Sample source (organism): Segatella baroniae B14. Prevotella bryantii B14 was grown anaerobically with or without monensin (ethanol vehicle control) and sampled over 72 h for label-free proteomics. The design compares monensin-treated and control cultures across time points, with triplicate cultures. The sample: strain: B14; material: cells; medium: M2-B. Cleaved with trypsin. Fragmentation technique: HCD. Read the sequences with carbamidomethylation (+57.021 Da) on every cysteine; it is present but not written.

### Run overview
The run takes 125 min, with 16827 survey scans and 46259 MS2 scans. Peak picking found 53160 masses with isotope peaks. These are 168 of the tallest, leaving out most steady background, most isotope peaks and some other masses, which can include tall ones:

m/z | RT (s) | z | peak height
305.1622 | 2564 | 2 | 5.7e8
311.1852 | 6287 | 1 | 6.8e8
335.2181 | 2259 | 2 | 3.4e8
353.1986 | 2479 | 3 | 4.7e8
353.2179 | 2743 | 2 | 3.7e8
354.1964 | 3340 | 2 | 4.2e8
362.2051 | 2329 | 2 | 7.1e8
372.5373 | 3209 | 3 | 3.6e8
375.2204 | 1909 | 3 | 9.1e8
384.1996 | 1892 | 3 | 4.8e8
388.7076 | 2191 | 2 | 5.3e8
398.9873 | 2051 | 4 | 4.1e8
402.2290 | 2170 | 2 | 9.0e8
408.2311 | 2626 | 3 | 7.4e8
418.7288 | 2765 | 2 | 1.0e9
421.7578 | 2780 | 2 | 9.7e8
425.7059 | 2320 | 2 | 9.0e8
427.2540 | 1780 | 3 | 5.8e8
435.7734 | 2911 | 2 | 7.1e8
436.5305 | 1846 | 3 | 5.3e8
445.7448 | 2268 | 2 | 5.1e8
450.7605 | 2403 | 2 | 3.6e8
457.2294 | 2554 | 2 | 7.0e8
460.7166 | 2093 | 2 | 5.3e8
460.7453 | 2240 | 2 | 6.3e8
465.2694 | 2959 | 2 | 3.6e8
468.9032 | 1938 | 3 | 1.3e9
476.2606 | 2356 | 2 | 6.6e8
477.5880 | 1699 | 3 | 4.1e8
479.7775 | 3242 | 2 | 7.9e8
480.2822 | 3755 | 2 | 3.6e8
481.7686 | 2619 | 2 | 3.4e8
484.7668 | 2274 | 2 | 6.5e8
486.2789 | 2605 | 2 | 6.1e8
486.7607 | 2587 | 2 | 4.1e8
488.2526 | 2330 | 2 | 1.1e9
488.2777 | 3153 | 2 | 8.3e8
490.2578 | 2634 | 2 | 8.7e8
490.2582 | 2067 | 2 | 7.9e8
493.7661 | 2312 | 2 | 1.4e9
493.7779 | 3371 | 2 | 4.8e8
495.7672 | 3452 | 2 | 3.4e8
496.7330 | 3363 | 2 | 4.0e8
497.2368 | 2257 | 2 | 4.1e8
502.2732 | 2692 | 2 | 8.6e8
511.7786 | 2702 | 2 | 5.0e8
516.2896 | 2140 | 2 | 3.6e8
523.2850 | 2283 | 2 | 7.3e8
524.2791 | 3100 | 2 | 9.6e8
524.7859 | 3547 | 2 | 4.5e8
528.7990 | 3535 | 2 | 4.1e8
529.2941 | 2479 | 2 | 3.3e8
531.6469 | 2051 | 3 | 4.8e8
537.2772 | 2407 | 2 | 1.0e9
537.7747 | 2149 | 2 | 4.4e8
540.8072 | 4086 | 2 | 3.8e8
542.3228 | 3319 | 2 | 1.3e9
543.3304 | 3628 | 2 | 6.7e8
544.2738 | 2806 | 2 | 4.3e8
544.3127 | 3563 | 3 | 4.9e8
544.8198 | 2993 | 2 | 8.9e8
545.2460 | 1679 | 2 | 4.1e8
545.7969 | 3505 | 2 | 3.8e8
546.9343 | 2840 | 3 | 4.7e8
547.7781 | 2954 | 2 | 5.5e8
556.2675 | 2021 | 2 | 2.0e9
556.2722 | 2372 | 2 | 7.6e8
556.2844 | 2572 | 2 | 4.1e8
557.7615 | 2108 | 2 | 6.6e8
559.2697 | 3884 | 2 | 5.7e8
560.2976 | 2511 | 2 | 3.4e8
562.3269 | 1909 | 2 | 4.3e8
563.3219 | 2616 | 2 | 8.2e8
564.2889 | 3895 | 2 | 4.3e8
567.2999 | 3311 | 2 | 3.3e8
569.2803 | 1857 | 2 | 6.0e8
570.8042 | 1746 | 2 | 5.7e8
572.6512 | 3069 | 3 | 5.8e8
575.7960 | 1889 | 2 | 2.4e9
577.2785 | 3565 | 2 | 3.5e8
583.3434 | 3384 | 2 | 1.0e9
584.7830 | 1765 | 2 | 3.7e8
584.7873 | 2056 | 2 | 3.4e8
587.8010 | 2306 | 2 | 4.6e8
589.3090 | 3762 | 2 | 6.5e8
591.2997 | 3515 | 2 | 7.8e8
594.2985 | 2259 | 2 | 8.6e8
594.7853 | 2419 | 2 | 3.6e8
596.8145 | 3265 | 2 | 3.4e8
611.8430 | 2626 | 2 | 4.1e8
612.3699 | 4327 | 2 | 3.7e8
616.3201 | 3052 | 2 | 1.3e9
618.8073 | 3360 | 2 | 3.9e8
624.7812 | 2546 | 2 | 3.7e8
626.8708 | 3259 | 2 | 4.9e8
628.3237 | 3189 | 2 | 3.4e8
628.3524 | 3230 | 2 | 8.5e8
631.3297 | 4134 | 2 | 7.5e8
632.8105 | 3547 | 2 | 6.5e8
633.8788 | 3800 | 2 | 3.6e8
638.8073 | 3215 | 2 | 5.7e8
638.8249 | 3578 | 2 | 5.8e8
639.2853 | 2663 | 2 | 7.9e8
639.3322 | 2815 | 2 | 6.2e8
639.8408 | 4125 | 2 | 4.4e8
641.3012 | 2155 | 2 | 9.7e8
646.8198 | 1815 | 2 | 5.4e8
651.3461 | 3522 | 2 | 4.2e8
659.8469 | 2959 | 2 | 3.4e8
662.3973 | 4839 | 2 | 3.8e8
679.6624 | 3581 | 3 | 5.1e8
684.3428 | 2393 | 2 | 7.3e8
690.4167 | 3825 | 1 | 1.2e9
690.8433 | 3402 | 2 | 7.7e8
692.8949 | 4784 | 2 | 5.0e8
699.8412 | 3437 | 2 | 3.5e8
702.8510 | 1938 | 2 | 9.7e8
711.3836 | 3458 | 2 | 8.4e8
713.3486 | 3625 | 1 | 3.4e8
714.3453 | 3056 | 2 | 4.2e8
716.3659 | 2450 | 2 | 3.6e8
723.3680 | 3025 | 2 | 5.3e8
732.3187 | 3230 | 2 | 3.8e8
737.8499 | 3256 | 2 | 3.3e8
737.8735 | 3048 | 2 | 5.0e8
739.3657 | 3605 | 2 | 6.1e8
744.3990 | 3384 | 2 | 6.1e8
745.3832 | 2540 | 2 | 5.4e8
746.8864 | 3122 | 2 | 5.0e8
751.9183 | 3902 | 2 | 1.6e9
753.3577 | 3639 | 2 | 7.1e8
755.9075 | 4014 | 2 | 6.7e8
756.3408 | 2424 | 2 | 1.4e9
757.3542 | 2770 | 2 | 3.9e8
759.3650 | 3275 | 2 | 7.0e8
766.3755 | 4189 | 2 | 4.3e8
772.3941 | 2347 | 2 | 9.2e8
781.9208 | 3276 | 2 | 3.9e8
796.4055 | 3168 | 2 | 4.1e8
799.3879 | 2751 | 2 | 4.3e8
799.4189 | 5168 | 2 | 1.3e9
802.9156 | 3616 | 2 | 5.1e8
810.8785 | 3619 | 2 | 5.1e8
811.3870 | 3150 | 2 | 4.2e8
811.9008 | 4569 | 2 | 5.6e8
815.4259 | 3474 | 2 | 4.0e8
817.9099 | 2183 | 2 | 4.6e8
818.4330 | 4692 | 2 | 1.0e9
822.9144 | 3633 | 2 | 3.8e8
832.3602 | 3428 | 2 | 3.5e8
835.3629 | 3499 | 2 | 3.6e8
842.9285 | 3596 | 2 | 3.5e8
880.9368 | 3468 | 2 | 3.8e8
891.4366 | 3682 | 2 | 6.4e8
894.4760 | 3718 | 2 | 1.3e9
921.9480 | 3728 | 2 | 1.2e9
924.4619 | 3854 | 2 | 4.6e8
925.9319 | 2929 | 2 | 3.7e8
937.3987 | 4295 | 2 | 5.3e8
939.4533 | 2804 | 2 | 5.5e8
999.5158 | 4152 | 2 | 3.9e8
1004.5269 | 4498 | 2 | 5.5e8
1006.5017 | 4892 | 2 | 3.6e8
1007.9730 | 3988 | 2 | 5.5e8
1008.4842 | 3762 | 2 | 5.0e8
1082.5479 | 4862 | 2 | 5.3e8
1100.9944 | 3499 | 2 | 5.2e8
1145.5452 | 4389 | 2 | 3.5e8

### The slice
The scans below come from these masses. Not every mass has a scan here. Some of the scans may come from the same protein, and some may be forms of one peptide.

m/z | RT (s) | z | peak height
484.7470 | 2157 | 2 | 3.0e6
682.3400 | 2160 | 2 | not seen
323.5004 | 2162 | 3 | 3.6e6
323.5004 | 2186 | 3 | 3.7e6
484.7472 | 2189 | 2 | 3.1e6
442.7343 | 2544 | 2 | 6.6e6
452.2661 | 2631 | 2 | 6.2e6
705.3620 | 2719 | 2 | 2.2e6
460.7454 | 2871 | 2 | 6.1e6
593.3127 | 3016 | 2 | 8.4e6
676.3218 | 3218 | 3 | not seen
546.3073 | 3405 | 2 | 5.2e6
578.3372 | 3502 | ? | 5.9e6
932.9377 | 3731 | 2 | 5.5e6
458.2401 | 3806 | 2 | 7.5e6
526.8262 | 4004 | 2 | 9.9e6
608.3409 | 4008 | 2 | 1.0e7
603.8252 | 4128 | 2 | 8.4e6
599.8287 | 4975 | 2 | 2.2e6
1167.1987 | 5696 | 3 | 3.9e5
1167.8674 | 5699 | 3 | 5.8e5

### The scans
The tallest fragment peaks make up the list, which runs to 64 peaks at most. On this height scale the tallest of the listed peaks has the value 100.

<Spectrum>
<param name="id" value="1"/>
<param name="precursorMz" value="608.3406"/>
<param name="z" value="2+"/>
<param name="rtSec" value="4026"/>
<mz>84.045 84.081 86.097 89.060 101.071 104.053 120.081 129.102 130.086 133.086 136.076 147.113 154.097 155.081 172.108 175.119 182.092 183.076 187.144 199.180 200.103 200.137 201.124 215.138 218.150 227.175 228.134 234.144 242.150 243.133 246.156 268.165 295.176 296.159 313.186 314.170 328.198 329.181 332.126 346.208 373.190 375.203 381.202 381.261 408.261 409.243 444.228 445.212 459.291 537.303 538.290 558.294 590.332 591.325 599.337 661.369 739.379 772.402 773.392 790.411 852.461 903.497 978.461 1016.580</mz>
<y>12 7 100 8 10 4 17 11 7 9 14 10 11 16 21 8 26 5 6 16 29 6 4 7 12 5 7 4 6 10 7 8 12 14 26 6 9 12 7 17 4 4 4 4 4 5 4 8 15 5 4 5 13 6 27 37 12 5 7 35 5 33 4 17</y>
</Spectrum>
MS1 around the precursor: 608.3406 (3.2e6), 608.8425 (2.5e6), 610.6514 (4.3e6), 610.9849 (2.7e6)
Peak labels:
- y1, 147.113
- y2, 218.150
- y3, 346.208
- y4, 459.291
- y5, 590.332
- y6, 661.369
- y7, 790.411
- y8, 903.497
- y9, 1016.580
- b2, 200.103
- b3, 313.186
- y1-H2O, 129.102
- y1-NH3, 130.086
- y2-H2O, 200.137
- y2-NH3, 201.124
- y3-H2O, 328.198
- y3-NH3, 329.181
- y7-H2O, 772.402
- y7-NH3, 773.392
- b2-H2O, 182.092
- b2-NH3, 183.076
- b3-H2O, 295.176
- b3-NH3, 296.159
- b4-H2O, 408.261
- b4-NH3, 409.243
- b5-H2O, 537.303
- b5-NH3, 538.290
- b7-H2O, 739.379
- b8-H2O, 852.461
- a1, 101.071
- a2, 172.108
- p-H2O 2+, 599.337
- int IL-CO, 199.180
- int LE-CO, 215.138
- int IL, 227.175
- int IQ, 242.150
- int LE, 243.133
- int LEA, 314.170
- int EAM, 332.126
- int MIQ, 373.190
- int AMIQ, 444.228
- int LEAM, 445.212
- imm(E-H2O), 84.045
- imm(K-NH3), 84.081
- imm(L/I), 86.097
- imm(M), 104.053
Candidates:
1. QAILEAMIQAK 0.99

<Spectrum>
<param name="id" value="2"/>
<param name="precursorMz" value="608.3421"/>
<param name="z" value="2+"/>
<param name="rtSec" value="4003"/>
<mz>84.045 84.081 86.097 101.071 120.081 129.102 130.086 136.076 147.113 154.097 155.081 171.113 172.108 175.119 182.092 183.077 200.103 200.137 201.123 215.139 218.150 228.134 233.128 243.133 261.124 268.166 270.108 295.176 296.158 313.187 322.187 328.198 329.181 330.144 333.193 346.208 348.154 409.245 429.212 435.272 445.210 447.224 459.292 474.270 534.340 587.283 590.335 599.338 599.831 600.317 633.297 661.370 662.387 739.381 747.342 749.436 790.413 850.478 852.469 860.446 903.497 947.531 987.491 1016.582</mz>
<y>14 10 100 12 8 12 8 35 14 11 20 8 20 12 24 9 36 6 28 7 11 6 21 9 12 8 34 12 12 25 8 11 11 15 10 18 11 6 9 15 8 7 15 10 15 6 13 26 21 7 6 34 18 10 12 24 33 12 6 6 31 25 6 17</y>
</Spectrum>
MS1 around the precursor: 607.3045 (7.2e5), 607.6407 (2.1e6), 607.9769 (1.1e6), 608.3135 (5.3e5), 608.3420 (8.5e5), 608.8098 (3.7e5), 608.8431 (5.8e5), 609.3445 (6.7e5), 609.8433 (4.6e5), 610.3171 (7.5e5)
Same precursor as scan 1 and at about the same time. The peaks in common include that scan's y2, y3, y4, y5, y6, y7, y8 and y9.
Peak labels:
- y1, 147.113
- y2, 218.150
- y3, 346.208
- y4, 459.292
- y5, 590.335
- y6, 661.370
- y7, 790.413
- y8, 903.497
- y9, 1016.582
- b2, 200.103
- b3, 313.187
- y1-H2O, 129.102
- y1-NH3, 130.086
- y2-NH3, 201.123
- y3-H2O, 328.198
- y3-NH3, 329.181
- b2-H2O, 182.092
- b2-NH3, 183.077
- b3-H2O, 295.176
- b3-NH3, 296.158
- b4-NH3, 409.245
- b7-H2O, 739.381
- b8-H2O, 852.469
- a1, 101.071
- a2, 172.108
- p-H2O 2+, 599.338
- p-NH3 2+, 599.831
- int LE-CO, 215.139
- int LE, 243.133
- int LEAM, 445.210
- imm(E-H2O), 84.045
- imm(K-NH3), 84.081
- imm(L/I), 86.097
Candidates:
1. QAILEAMIQAK 0.99
Apparently also in the isolation window: GTPYSVPGDPTSQVLFR (3+), giving y1 175.119, y2 322.187, y3 435.272, y4 534.340, y6 749.436, y7 850.478, y8 947.531

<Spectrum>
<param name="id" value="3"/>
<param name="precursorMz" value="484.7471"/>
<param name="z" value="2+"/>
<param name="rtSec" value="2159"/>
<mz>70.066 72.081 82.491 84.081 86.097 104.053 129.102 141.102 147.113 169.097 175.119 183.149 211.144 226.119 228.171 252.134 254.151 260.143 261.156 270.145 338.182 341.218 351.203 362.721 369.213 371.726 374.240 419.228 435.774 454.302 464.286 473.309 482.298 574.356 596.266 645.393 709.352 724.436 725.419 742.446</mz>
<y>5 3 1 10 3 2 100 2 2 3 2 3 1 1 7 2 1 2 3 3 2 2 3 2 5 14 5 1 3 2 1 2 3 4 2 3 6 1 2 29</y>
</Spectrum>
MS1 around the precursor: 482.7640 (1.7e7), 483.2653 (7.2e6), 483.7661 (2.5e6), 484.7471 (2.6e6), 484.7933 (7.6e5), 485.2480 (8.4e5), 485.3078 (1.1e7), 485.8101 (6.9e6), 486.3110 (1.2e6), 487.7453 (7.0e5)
Peak labels:
- y1, 175.119
- y2, 338.182
- y4, 596.266
- y5, 709.352
- y6 2+, 419.228
- b2, 260.143
- imm(K-NH3), 84.081
- imm(L/I), 86.097
- imm(M), 104.053
Candidates:
1. MKIEEYR 0.90

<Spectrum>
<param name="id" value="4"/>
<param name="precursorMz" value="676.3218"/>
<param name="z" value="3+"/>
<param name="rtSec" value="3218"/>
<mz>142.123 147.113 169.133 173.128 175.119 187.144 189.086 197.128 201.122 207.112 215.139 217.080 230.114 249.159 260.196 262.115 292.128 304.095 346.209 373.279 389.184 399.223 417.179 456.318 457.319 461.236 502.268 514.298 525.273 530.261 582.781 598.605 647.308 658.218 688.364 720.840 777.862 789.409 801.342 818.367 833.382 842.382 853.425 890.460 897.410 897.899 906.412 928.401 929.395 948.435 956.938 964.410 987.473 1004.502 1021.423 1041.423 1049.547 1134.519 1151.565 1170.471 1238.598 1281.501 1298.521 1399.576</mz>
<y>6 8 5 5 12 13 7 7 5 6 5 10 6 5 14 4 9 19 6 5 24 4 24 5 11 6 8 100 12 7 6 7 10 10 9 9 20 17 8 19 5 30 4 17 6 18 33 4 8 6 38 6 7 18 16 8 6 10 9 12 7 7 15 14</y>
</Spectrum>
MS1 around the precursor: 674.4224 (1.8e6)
Peak labels:
- y1, 175.119
- y4, 514.298
- y8 2+, 525.273
- y9 2+, 582.781
- y10 2+, 647.308
- y11 2+, 720.840
- y12 2+, 777.862
- y13 2+, 842.382
- y14 2+, 906.412
- y15 2+, 956.938
- b2, 215.139
- y13-H2O 2+, 833.382
- y14-H2O 2+, 897.410
- y14-NH3 2+, 897.899
- b2-H2O, 197.128
- a2, 187.144
- int TD-CO, 189.086
- int TD, 217.080
- int TQ, 230.114
Candidates:
1. ITQENFEDRYTDPIER isolated at M+1 0.99

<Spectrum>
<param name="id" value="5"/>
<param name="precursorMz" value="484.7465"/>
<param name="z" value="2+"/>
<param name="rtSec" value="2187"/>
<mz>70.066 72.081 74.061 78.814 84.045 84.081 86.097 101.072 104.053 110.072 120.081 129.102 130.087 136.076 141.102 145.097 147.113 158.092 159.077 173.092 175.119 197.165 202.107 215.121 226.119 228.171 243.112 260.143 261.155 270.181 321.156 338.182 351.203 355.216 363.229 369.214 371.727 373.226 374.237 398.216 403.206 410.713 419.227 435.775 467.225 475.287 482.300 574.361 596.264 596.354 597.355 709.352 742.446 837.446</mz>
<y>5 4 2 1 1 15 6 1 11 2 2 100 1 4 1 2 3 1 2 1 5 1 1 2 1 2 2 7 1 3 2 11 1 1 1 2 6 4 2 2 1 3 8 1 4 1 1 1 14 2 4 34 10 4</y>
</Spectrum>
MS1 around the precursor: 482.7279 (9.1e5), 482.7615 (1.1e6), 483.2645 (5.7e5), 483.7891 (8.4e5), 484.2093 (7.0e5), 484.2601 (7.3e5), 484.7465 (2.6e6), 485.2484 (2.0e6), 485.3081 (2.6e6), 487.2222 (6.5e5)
Same precursor as scan 3 and at about the same time. Shared peaks include scan 3's b2, y1, y2, y4, y5 and y6 2+.
Peak labels:
- y1, 175.119
- y2, 338.182
- y3, 467.225
- y4, 596.264
- y5, 709.352
- y6, 837.446
- y6 2+, 419.227
- b2, 260.143
- b3, 373.226
- y1-NH3, 158.092
- y2-NH3, 321.156
- y6-NH3 2+, 410.713
- b3-H2O, 355.216
- imm(E-H2O), 84.045
- imm(K-NH3), 84.081
- imm(L/I), 86.097
- imm(M), 104.053
- imm(Y), 136.076
Candidates:
1. MKIEEYR 0.99

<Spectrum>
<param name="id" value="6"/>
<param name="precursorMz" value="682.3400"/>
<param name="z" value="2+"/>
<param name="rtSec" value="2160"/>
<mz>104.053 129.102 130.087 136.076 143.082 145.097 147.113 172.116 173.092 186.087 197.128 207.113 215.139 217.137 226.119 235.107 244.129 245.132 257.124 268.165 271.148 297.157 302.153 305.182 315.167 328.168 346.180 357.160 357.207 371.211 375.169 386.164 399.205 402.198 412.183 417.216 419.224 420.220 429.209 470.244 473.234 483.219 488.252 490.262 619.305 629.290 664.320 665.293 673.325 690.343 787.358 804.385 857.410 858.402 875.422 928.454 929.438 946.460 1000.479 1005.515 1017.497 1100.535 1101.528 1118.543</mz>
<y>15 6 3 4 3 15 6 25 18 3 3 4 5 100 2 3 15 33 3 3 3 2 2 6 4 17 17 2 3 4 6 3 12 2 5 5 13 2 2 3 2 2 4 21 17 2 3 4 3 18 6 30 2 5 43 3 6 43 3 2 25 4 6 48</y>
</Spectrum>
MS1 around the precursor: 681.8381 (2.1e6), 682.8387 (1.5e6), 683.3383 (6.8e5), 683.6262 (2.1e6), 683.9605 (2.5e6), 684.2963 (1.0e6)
Peak labels:
- y1, 147.113
- y3, 305.182
- y4, 419.224
- y5, 490.262
- y6, 619.305
- y7, 690.343
- y8, 804.385
- y9, 875.422
- y10, 946.460
- y11, 1017.497
- y12, 1118.543
- b2, 245.132
- b3, 346.180
- b4, 417.216
- b5, 488.252
- y1-H2O, 129.102
- y1-NH3, 130.087
- y4-NH3, 402.198
- y5-NH3, 473.234
- y8-NH3, 787.358
- y9-H2O, 857.410
- y9-NH3, 858.402
- y9-H2O 2+, 429.209
- y10-H2O, 928.454
- y10-NH3, 929.438
- y12-H2O, 1100.535
- b3-H2O, 328.168
- b4-H2O, 399.205
- b5-H2O, 470.244
- a2, 217.137
- int AA, 143.082
- int TA-CO, 145.097
- int TA, 173.092
- int AN, 186.087
- int IT-H2O, 197.128
- int IT, 215.139
- int TAA-H2O, 226.119
- int TAA, 244.129
- int AAN, 257.124
- int TAAA, 315.167
- int ANAE, 386.164
- imm(M), 104.053
Candidates:
1. MITAAANAEANGTK isolated at M+1 0.99

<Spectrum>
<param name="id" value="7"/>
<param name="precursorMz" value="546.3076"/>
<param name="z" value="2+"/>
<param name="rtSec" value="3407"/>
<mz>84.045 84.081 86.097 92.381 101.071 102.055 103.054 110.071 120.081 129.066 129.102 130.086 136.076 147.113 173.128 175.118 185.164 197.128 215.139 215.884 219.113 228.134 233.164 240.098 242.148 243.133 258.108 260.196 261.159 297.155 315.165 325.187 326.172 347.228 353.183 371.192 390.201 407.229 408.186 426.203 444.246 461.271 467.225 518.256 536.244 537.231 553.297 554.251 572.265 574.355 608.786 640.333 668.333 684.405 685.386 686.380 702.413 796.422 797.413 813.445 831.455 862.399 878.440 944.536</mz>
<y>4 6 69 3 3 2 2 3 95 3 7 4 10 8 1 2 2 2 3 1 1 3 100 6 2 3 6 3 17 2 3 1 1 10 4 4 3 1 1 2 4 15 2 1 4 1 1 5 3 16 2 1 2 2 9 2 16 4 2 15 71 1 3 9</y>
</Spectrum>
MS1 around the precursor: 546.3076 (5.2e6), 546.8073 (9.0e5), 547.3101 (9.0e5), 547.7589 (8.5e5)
Peak labels:
- y1, 147.113
- y2, 260.196
- y3, 347.228
- y4, 461.271
- y5, 574.355
- y6, 702.413
- y7, 831.455
- y8, 944.536
- b2, 261.159
- b3, 390.201
- b4, 518.256
- y1-H2O, 129.102
- y1-NH3, 130.086
- y4-NH3, 444.246
- y6-H2O, 684.405
- y6-NH3, 685.386
- y7-H2O, 813.445
- y7-H2O 2+, 407.229
- a2, 233.164
- int IE-CO, 215.139
- int LN, 228.134
- int EQ-H2O, 240.098
- int QL, 242.148
- int IE, 243.133
- int EQ, 258.108
- int LNS-H2O, 297.155
- int LNS, 315.165
- int IEQ-H2O, 353.183
- int IEQ, 371.192
- imm(E-H2O), 84.045
- imm(K-NH3), 84.081
- imm(L/I), 86.097
- imm(Q), 101.071
- imm(E), 102.055
- imm(F), 120.081
Candidates:
1. FIEQLNSLK 0.99

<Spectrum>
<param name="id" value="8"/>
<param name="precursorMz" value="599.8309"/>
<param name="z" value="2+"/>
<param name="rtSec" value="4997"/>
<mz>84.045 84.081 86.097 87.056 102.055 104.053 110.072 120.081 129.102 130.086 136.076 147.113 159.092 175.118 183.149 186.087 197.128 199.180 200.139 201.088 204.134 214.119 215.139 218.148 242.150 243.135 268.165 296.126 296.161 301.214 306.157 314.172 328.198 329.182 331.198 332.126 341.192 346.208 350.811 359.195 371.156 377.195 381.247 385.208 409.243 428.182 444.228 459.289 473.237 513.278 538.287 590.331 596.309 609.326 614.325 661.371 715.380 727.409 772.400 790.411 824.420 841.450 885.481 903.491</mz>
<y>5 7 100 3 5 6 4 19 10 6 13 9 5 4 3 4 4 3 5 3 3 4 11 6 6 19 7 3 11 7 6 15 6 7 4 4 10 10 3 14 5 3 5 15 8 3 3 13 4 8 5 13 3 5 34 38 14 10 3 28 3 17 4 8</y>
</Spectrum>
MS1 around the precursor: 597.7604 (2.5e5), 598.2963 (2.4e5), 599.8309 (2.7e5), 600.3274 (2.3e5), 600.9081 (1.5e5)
Against scan 1, this peptide measures about 17.02 Da lighter. Recurring here: scan 1's y1, y2, y3, y4, y5, y6, y7 and y8. Shifted by that mass: scan 1's b3 to 296.161.
Peak labels:
- y1, 147.113
- y2, 218.148
- y3, 346.208
- y4, 459.289
- y5, 590.331
- y6, 661.371
- y7, 790.411
- y8, 903.491
- b3, 296.161
- b4, 409.243
- b5, 538.287
- b6, 609.326
- y1-H2O, 129.102
- y1-NH3, 130.086
- y2-H2O, 200.139
- y3-H2O, 328.198
- y3-NH3, 329.182
- y7-H2O, 772.400
- y8-H2O, 885.481
- a1, 84.045
- a3, 268.165
- a4, 381.247
- int EA, 201.088
- int LE-CO, 215.139
- int IQ, 242.150
- int LE, 243.135
- int LEA, 314.172
- int EAM, 332.126
- int AMIQ, 444.228
- imm(K-NH3), 84.081
- imm(L/I), 86.097
- imm(E), 102.055
- imm(M), 104.053
Candidates:
1. (-17.03)-QAILEAMIQAK 0.99

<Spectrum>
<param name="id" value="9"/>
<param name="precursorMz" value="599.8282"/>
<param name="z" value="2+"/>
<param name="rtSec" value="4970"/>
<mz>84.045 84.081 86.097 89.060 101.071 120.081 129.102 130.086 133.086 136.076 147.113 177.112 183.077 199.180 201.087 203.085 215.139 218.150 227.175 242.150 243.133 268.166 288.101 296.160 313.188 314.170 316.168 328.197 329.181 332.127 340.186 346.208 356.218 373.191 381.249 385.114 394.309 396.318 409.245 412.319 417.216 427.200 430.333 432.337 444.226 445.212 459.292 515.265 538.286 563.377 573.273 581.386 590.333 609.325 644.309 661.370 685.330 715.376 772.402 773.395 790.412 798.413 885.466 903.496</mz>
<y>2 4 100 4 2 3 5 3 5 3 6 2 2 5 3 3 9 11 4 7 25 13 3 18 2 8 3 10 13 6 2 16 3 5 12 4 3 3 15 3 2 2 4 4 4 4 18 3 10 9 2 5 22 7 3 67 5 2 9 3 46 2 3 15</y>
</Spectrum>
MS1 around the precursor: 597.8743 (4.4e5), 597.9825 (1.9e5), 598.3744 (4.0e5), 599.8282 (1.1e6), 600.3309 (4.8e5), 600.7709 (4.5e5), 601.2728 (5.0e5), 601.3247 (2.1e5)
Same precursor as scan 8 and at about the same time. The peaks in common include scan 8's y1, y2, y3, y4, y5, y6, y7 and y8.
Peak labels:
- y1, 147.113
- y2, 218.150
- y3, 346.208
- y4, 459.292
- y5, 590.333
- y6, 661.370
- y7, 790.412
- y8, 903.496
- b2, 183.077
- b3, 296.160
- b4, 409.245
- b5, 538.286
- b6, 609.325
- y1-H2O, 129.102
- y1-NH3, 130.086
- y3-H2O, 328.197
- y3-NH3, 329.181
- y7-H2O, 772.402
- a1, 84.045
- a3, 268.166
- a4, 381.249
- int IL-CO, 199.180
- int EA, 201.087
- int AM, 203.085
- int LE-CO, 215.139
- int IL, 227.175
- int IQ, 242.150
- int LE, 243.133
- int IQA, 313.188
- int LEA, 314.170
- int AMI, 316.168
- int EAM, 332.127
- int ILE, 356.218
- int MIQ, 373.191
- int AMIQ, 444.226
- int LEAM, 445.212
- imm(K-NH3), 84.081
- imm(L/I), 86.097
- imm(Q), 101.071
Candidates:
1. (-17.03)-QAILEAMIQAK 0.99

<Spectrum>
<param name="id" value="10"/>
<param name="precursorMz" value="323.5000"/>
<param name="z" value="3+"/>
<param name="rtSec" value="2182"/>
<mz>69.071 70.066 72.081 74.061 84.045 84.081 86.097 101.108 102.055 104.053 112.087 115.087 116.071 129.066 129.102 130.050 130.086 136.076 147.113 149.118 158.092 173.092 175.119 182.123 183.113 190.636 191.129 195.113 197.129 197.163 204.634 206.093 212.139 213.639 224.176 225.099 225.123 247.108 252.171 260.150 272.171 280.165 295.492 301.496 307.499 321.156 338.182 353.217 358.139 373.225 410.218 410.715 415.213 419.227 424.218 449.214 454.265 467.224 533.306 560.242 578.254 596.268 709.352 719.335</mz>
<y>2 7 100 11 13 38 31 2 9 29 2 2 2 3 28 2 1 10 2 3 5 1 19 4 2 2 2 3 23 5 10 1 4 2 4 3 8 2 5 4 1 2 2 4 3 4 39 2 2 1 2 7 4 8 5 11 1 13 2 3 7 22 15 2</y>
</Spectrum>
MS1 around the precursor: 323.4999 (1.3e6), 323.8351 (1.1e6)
Same neutral mass as scan 5, in a different charge state and at about the same time. Shared peaks include that scan's b3, y1, y2, y3, y4, y5 and y6 2+.
Peak labels:
- y1, 175.119
- y2, 338.182
- y3, 467.224
- y4, 596.268
- y5, 709.352
- y6 2+, 419.227
- b3, 373.225
- y1-NH3, 158.092
- y2-NH3, 321.156
- y3-H2O, 449.214
- y4-H2O, 578.254
- y6-H2O 2+, 410.218
- y6-NH3 2+, 410.715
- imm(E-H2O), 84.045
- imm(K-NH3), 84.081
- imm(L/I), 86.097
- imm(K), 101.108
- imm(E), 102.055
- imm(M), 104.053
- imm(R-NH3), 112.087
- imm(Y), 136.076
Candidates:
1. MKIEEYR 0.99

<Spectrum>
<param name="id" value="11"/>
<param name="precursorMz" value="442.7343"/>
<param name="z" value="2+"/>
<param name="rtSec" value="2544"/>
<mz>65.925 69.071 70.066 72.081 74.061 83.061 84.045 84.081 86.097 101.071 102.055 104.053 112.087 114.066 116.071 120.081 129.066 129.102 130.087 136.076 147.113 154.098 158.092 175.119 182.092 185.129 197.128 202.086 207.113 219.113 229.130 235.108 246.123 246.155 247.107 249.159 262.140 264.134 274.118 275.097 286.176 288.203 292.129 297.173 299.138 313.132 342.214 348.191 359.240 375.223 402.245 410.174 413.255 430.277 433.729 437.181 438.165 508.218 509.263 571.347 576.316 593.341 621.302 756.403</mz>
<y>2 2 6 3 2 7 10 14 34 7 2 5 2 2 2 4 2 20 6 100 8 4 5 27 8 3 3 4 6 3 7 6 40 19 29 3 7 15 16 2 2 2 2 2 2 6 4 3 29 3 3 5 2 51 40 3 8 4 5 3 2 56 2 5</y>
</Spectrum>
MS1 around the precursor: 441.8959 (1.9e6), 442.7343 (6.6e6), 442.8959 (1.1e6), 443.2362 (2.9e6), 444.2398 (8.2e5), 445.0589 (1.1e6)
Peak labels:
- y1, 175.119
- y2, 246.155
- y3, 359.240
- y4, 430.277
- y5, 593.341
- y5 2+, 297.173
- y6, 756.403
- b2, 292.129
- y1-NH3, 158.092
- y2-NH3, 229.130
- y3-NH3, 342.214
- y4-NH3, 413.255
- y5-NH3, 576.316
- b2-H2O, 274.118
- b3-H2O, 437.181
- b3-NH3, 438.165
- b4-H2O, 508.218
- b5-H2O, 621.302
- a1, 101.071
- a2, 264.134
- p-H2O 2+, 433.729
- int AL, 185.129
- int YA-CO, 207.113
- int YA, 235.108
- int YAL, 348.191
- imm(Q-NH3), 84.045
- imm(L/I), 86.097
- imm(R-NH3), 112.087
- imm(Y), 136.076
Candidates:
1. QYYALAR 0.99

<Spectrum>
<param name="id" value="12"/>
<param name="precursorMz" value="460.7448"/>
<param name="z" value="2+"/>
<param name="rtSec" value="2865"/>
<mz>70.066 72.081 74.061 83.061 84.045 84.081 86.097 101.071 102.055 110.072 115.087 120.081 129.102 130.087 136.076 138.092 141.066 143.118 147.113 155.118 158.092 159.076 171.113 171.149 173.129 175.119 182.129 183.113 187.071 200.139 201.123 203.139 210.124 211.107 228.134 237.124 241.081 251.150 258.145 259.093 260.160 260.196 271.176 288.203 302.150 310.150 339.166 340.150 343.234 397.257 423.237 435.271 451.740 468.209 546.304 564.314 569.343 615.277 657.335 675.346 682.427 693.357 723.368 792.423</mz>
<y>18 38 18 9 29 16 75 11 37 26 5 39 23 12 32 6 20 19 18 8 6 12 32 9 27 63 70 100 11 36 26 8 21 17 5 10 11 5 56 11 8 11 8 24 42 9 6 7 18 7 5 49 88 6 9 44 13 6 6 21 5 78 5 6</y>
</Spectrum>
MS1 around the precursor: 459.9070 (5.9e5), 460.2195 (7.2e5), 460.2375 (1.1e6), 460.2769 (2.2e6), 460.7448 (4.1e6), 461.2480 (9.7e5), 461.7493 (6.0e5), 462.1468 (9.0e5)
Peak labels:
- y1, 175.119
- y2, 288.203
- y3, 435.271
- y4, 564.314
- y5, 693.357
- y6, 792.423
- b2, 228.134
- y1-NH3, 158.092
- y2-NH3, 271.176
- y4-H2O, 546.304
- y5-H2O, 675.346
- b2-H2O, 210.124
- b2-NH3, 211.107
- b3-H2O, 339.166
- b3-NH3, 340.150
- b4-H2O, 468.209
- b5-H2O, 615.277
- a1, 101.071
- a2, 200.139
- p-H2O 2+, 451.740
- int EE-H2O, 241.081
- int EE, 259.093
- imm(V), 72.081
- imm(E-H2O), 84.045
- imm(L/I), 86.097
- imm(E), 102.055
- imm(F), 120.081
Candidates:
1. QVEEFIR 0.99

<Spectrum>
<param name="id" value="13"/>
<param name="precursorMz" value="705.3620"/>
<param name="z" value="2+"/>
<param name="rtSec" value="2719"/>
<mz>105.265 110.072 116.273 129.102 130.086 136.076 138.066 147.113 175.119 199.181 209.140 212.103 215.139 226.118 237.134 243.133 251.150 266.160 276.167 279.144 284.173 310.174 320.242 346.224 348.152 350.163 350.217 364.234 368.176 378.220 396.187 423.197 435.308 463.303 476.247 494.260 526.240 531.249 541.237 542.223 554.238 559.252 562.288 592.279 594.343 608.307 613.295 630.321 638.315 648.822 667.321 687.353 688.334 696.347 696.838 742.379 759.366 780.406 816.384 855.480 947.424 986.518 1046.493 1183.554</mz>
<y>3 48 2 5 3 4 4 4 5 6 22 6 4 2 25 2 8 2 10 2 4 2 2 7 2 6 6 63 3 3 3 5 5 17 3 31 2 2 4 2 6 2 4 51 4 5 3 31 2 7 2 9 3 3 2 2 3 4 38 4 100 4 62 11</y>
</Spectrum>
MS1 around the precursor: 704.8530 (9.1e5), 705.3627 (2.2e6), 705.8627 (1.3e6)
Peak labels:
- y1, 175.119
- y2, 276.167
- y5, 630.321
- y6, 759.366
- y7, 816.384
- y8, 947.424
- y9, 1046.493
- y10, 1183.554
- y10 2+, 592.279
- y11 2+, 648.822
- b3, 364.234
- b4, 463.303
- b5, 594.343
- b7, 780.406
- y5-NH3, 613.295
- b3-H2O, 346.224
- b9-H2O 2+, 494.260
- a2, 199.181
- a4, 435.308
- int HV-CO, 209.140
- int PQ, 226.118
- int HV, 237.134
- int LH, 251.150
- int LHV, 350.217
- int HVM, 368.176
- imm(H), 110.072
Candidates:
1. ILHVMGEPQETR 0.90

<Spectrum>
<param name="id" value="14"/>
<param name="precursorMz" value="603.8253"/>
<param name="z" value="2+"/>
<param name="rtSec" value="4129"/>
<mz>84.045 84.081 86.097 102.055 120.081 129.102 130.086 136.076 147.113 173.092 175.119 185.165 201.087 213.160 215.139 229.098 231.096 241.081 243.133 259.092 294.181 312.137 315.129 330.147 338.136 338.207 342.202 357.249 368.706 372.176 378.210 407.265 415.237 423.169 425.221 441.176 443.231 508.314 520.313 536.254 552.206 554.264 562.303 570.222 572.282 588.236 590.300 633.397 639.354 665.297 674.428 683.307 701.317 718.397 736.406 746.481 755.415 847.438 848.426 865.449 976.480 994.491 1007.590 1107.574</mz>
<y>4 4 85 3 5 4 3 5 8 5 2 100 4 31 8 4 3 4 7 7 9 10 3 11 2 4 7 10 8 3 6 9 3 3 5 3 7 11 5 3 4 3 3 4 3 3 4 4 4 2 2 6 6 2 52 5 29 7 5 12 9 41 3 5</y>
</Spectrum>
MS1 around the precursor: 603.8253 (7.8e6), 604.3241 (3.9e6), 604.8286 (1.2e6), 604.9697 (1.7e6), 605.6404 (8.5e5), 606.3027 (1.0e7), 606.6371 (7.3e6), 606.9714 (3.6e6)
Peak labels:
- y1, 147.113
- y2, 294.181
- y3, 407.265
- y4, 508.314
- y5, 639.354
- y6, 736.406
- y6 2+, 368.706
- y7, 865.449
- y8, 994.491
- y9, 1107.574
- b2, 213.160
- b3, 342.202
- y1-H2O, 129.102
- y1-NH3, 130.086
- y6-H2O, 718.397
- y7-H2O, 847.438
- y7-NH3, 848.426
- y8-H2O, 976.480
- a2, 185.165
- int TL, 215.139
- int PM, 229.098
- int EE-CO, 231.096
- int EE-H2O, 241.081
- int IE, 243.133
- int EE, 259.092
- int PMT-H2O, 312.137
- int PMT, 330.147
- int IEE, 372.176
- int PMTL, 443.231
- int PMTLF, 590.300
- imm(E-H2O), 84.045
- imm(K-NH3), 84.081
- imm(L/I), 86.097
- imm(E), 102.055
- imm(F), 120.081
Candidates:
1. VIEEPMTLFK 0.99

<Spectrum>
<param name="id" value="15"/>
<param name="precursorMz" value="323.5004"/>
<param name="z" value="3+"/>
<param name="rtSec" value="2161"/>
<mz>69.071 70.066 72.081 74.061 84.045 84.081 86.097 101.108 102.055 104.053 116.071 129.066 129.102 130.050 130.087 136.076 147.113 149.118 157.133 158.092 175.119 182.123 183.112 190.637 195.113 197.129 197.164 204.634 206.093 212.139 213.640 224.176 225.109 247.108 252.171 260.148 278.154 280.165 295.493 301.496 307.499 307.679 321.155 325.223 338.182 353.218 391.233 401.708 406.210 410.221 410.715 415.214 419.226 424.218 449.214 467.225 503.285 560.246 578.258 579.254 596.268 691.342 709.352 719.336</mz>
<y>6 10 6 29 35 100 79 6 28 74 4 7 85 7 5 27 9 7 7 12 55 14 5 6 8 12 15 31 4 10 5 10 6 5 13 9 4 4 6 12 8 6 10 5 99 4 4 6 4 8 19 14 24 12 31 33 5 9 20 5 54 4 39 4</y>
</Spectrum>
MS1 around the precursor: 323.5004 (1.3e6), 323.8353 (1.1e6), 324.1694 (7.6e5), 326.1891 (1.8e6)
The same neutral mass as scan 3, at another charge and at about the same time. Recurring here: that scan's y1, y2, y4, y5 and y6 2+.
Peak labels:
- y1, 175.119
- y2, 338.182
- y3, 467.225
- y4, 596.268
- y5, 709.352
- y6 2+, 419.226
- y1-NH3, 158.092
- y2-NH3, 321.155
- y3-H2O, 449.214
- y3-H2O 2+, 225.109
- y4-H2O, 578.258
- y5-H2O, 691.342
- y6-H2O 2+, 410.221
- y6-NH3 2+, 410.715
- imm(E-H2O), 84.045
- imm(K-NH3), 84.081
- imm(L/I), 86.097
- imm(K), 101.108
- imm(E), 102.055
- imm(M), 104.053
- imm(Y), 136.076
Candidates:
1. MKIEEYR 0.99

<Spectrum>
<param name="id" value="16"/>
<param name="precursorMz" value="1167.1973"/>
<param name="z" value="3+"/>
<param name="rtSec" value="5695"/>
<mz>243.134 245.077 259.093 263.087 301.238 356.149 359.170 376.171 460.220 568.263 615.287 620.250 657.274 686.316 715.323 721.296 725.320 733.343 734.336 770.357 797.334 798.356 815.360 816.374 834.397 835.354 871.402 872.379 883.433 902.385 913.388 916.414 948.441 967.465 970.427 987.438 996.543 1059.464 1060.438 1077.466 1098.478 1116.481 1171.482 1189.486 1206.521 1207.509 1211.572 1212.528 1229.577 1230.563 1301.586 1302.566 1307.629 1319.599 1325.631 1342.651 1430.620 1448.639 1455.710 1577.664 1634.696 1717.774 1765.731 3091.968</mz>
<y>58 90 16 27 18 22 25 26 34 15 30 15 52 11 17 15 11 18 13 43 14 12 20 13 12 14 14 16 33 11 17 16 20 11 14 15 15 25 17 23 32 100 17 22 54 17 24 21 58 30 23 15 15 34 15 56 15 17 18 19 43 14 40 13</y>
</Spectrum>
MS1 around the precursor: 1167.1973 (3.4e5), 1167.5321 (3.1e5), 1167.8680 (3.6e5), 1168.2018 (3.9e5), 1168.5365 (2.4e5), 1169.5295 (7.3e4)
Peak labels:
- y2, 263.087
- y3, 376.171
- b2, 243.134
- b6, 733.343
- b7, 834.397
- b8, 948.441
- b9, 1077.466
- b10, 1206.521
- b11, 1319.599
- b12, 1448.639
- b13, 1577.664
- b14, 1634.696
- y2-H2O, 245.077
- y13-H2O, 1455.710
- b5-H2O, 568.263
- b6-H2O, 715.323
- b7-H2O, 816.374
- b9-H2O, 1059.464
- b9-NH3, 1060.438
- b10-NH3, 1189.486
- b11-H2O, 1301.586
- b11-NH3, 1302.566
- b12-H2O, 1430.620
- int PFN, 359.170
- int PFNT, 460.220
- int PEETAE, 657.274
- int PFNTPE, 686.316
Candidates:
1. ELLDDFTNEELEEGM(+15.99)PFNTPEETAEILLED isolated at M+1 0.65
2. ELLDDFTNEELEEGMPFNTP(+15.99)EETAEILLED isolated at M+1 0.10
3. ELLDDFTNEELEEGMP(+15.99)FNTPEETAEILLED isolated at M+1 0.10
4. ELLDDFTNEELEEGM(+15.99)PFN(+0.98)TPEETAEILLED 0.05

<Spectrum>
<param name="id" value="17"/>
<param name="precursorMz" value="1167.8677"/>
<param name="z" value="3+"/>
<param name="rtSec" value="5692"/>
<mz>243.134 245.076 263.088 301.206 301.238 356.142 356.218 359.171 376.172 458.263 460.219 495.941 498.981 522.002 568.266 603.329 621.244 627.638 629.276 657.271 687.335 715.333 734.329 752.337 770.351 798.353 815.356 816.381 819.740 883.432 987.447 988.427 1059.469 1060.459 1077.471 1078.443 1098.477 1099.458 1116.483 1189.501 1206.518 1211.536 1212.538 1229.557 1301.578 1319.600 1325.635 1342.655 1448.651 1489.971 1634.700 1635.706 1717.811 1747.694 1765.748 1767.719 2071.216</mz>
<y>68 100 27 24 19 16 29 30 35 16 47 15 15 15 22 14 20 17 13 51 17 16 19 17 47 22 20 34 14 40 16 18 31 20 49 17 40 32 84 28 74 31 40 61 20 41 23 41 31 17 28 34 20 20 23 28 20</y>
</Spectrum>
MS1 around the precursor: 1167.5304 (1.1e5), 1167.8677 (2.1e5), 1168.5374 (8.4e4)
Peak labels:
- y2, 263.088
- y3, 376.172
- y15, 1717.811
- b2, 243.134
- b3, 356.218
- b9, 1077.471
- b10, 1206.518
- b11, 1319.600
- b12, 1448.651
- b14, 1634.700
- y2-H2O, 245.076
- b5-H2O, 568.266
- b6-H2O, 715.333
- b7-H2O, 816.381
- b9-H2O, 1059.469
- b10-NH3, 1189.501
- int PFN, 359.171
- int PFNT, 460.219
- int PEETAE, 657.271
- b14 isotope, 1635.706
Candidates:
1. ELLDDFTNEELEEGM(+15.99)PFNTPEETAEILLED isolated at M+3 0.65
2. ELLDDFTNEELEEGMPFNTP(+15.99)EETAEILLED isolated at M+3 0.10
3. ELLDDFTNEELEEGMP(+15.99)FNTPEETAEILLED isolated at M+3 0.10
Same sequence; the site is what is uncertain.

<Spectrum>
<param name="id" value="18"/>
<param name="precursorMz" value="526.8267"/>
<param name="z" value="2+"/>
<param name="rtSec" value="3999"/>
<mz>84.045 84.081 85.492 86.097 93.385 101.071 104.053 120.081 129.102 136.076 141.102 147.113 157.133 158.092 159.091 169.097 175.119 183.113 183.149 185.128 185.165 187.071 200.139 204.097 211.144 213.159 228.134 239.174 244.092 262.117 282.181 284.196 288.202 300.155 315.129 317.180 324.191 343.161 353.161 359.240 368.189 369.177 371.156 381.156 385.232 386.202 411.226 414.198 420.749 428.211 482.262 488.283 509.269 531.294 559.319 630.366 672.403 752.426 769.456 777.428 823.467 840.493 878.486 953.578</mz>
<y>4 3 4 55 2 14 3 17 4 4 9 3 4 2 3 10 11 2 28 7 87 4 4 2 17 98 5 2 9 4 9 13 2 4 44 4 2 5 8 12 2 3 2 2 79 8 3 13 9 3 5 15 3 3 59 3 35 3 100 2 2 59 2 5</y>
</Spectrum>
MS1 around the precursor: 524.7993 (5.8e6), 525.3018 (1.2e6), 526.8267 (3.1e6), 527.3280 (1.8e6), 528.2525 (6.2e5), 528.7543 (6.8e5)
Peak labels:
- y1, 175.119
- y2, 288.202
- y3, 359.240
- y4, 488.283
- y5, 559.319
- y6, 672.403
- y7, 769.456
- y7 2+, 385.232
- y8, 840.493
- y8 2+, 420.749
- y9, 953.578
- b2, 213.159
- b3, 284.196
- y1-NH3, 158.092
- y7-NH3, 752.426
- y8-NH3, 823.467
- a2, 185.165
- int AP-CO, 141.102
- int LA-CO, 157.133
- int AP, 169.097
- int PL-CO, 183.149
- int LA, 185.128
- int PL, 211.144
- int LAP, 282.181
- int PLAE, 411.226
- int PLAEA, 482.262
- imm(E-H2O), 84.045
- imm(L/I), 86.097
Candidates:
1. VLAPLAEALR 0.99

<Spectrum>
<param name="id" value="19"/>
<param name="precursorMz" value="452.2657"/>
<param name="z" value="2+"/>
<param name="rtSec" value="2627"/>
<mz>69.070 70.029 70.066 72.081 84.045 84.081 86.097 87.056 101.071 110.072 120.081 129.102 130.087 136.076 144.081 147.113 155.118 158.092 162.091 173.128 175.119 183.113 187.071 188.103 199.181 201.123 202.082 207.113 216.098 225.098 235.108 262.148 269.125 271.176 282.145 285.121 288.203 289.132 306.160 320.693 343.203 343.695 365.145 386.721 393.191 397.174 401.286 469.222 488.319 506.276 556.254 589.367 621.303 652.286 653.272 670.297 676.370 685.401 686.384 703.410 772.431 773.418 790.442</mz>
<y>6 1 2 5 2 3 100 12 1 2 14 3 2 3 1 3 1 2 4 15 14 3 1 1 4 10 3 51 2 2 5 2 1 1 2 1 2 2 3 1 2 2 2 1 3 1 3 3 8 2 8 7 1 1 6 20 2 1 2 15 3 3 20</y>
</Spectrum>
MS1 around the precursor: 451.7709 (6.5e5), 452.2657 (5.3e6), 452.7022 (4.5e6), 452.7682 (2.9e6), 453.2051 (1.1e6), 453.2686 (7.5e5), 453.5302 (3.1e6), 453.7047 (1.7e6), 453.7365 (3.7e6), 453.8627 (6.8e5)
Peak labels:
- y1, 175.119
- y2, 288.203
- y3, 401.286
- y4, 488.319
- y5, 589.367
- y6, 703.410
- y7, 790.442
- b2, 201.123
- y1-NH3, 158.092
- y2-NH3, 271.176
- y6-H2O, 685.401
- y6-NH3, 686.384
- y6-H2O 2+, 343.203
- y6-NH3 2+, 343.695
- y7-H2O, 772.431
- y7-NH3, 773.418
- y7-H2O 2+, 386.721
- b2-H2O, 183.113
- a2, 173.128
- int NT-CO, 188.103
- int SN, 202.082
- int NT, 216.098
- imm(L/I), 86.097
- imm(N), 87.056
Candidates:
1. ISNTSLLR 0.99

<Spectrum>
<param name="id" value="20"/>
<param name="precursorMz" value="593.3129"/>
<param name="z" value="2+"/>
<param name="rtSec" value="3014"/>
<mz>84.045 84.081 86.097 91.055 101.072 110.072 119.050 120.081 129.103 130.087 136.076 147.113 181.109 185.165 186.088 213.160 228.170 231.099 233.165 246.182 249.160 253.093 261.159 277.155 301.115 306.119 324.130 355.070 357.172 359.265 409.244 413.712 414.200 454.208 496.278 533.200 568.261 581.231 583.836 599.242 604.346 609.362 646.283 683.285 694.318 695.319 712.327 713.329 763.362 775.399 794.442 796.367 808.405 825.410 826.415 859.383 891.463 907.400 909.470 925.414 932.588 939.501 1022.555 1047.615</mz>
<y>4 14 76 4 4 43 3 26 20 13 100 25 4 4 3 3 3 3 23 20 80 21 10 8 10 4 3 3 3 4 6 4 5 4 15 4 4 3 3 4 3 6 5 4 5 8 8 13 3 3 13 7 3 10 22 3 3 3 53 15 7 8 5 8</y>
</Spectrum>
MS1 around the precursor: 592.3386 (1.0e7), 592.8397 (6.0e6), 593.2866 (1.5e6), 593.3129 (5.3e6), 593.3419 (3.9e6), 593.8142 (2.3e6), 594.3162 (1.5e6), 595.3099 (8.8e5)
Peak labels:
- y1, 147.113
- y2, 246.182
- y3, 409.244
- y4, 496.278
- y5, 609.362
- y7, 794.442
- y8, 909.470
- y9, 1022.555
- b2, 277.155
- y1-H2O, 129.103
- y1-NH3, 130.087
- y2-H2O, 228.170
- y8-H2O, 891.463
- a2, 249.160
- int GQ, 186.088
- int DGQ, 301.115
- int IDGQ, 414.200
- imm(Q-NH3), 84.045
- imm(K-NH3), 84.081
- imm(L/I), 86.097
- imm(Q), 101.072
- imm(Y), 136.076
Candidates:
1. YIDGQISYVK 0.99
Apparently also in the isolation window: HDATSSILIVK (2+), giving b2 253.093, b3 324.130, y3 359.265, b6 599.242, b7 712.327, b8 825.410

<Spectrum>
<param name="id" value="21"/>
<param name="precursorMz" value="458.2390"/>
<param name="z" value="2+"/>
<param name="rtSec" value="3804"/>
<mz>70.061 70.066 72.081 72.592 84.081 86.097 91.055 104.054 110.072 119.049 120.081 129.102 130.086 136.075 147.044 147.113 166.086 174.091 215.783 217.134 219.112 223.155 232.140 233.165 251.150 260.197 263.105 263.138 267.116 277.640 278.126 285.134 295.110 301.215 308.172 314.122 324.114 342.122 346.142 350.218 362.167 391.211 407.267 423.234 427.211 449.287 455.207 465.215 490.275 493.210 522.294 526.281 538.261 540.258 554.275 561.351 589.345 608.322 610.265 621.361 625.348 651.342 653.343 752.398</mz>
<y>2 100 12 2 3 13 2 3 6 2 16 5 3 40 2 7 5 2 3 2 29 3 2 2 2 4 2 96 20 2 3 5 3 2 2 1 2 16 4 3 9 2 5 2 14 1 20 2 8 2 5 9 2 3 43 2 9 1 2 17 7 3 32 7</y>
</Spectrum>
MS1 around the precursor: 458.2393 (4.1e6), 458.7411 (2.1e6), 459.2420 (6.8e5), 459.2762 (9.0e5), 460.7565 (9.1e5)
Peak labels:
- y1, 147.113
- y2, 260.197
- y3, 407.267
- y4, 522.294
- y5, 621.361
- y6, 752.398
- b2, 295.110
- y1-H2O, 129.102
- y1-NH3, 130.086
- a2, 267.116
- int MVD, 346.142
- int MVDF, 493.210
- imm(V), 72.081
- imm(K-NH3), 84.081
- imm(L/I), 86.097
- imm(M), 104.054
- imm(F), 120.081
- imm(Y), 136.075
Candidates:
1. YMVDFIK 0.90

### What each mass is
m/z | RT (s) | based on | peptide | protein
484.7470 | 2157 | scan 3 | MKIEEYR | Uncharacterized protein (D8DXC1)
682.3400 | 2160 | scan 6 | MITAAANAEANGTK isolated at M+1 | Rubrerythrin subfamily protein (D8DUF0)
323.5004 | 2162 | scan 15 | MKIEEYR | Uncharacterized protein (D8DXC1)
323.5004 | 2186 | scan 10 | MKIEEYR | Uncharacterized protein (D8DXC1)
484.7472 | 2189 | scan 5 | MKIEEYR | Uncharacterized protein (D8DXC1)
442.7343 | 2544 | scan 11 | QYYALAR | Rubrerythrin subfamily protein (D8DUF0)
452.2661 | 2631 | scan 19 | ISNTSLLR | Uncharacterized protein (D8DY69)
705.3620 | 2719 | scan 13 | ILHVMGEPQETR | -
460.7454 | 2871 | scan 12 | QVEEFIR | Rubrerythrin subfamily protein (D8DUF0)
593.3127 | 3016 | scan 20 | YIDGQISYVK | Uncharacterized protein (D8DY69)
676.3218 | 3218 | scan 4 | ITQENFEDRYTDPIER isolated at M+1 | WG containing repeat-containing protein (D8DW84)
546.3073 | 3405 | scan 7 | FIEQLNSLK | WG containing repeat-containing protein (D8DW84)
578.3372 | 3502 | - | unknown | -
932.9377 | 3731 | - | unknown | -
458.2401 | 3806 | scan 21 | YMVDFIK | WG containing repeat-containing protein (D8DW84)
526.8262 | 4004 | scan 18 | VLAPLAEALR | Rubrerythrin subfamily protein (D8DUF0)
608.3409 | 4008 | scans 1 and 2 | QAILEAMIQAK | Uncharacterized protein (D8DXC1)
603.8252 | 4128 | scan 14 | VIEEPMTLFK | Uncharacterized protein (D8DY69)
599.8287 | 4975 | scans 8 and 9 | (-17.03)-QAILEAMIQAK | Uncharacterized protein (D8DXC1)
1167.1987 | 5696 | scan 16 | ELLDDFTNEELEEGM(+15.99)PFNTPEETAEILLED isolated at M+1 (modification uncertain) | Uncharacterized protein (D8DXC1)
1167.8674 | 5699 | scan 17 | ELLDDFTNEELEEGM(+15.99)PFNTPEETAEILLED isolated at M+3 (site uncertain) | Uncharacterized protein (D8DXC1)

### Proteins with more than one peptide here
- Scans 1, 2, 3, 5, 8, 9, 10, 15, 16 and 17: 3 peptides of Uncharacterized protein (PBR_0969, D8DXC1, Segatella baroniae). These scans cover residues 1-18 and 33-62 of its 62 residues.
- Scans 4, 7 and 21: 3 peptides of WG containing repeat-containing protein (PBR_1795, D8DW84, Segatella baroniae). These scans cover residues 17-32, 64-72 and 114-120 of its 240 residues.
- Scans 6, 11, 12 and 18: 4 peptides of Rubrerythrin subfamily protein (PBR_0430, D8DUF0, Segatella baroniae). These scans cover residues 17-37, 94-103 and 113-119 of its 137 residues.
- Scans 14, 19 and 20: 3 peptides of Uncharacterized protein (PBR_2109, D8DY69, Segatella baroniae). These scans cover residues 119-128, 207-214 and 259-268 of its 287 residues.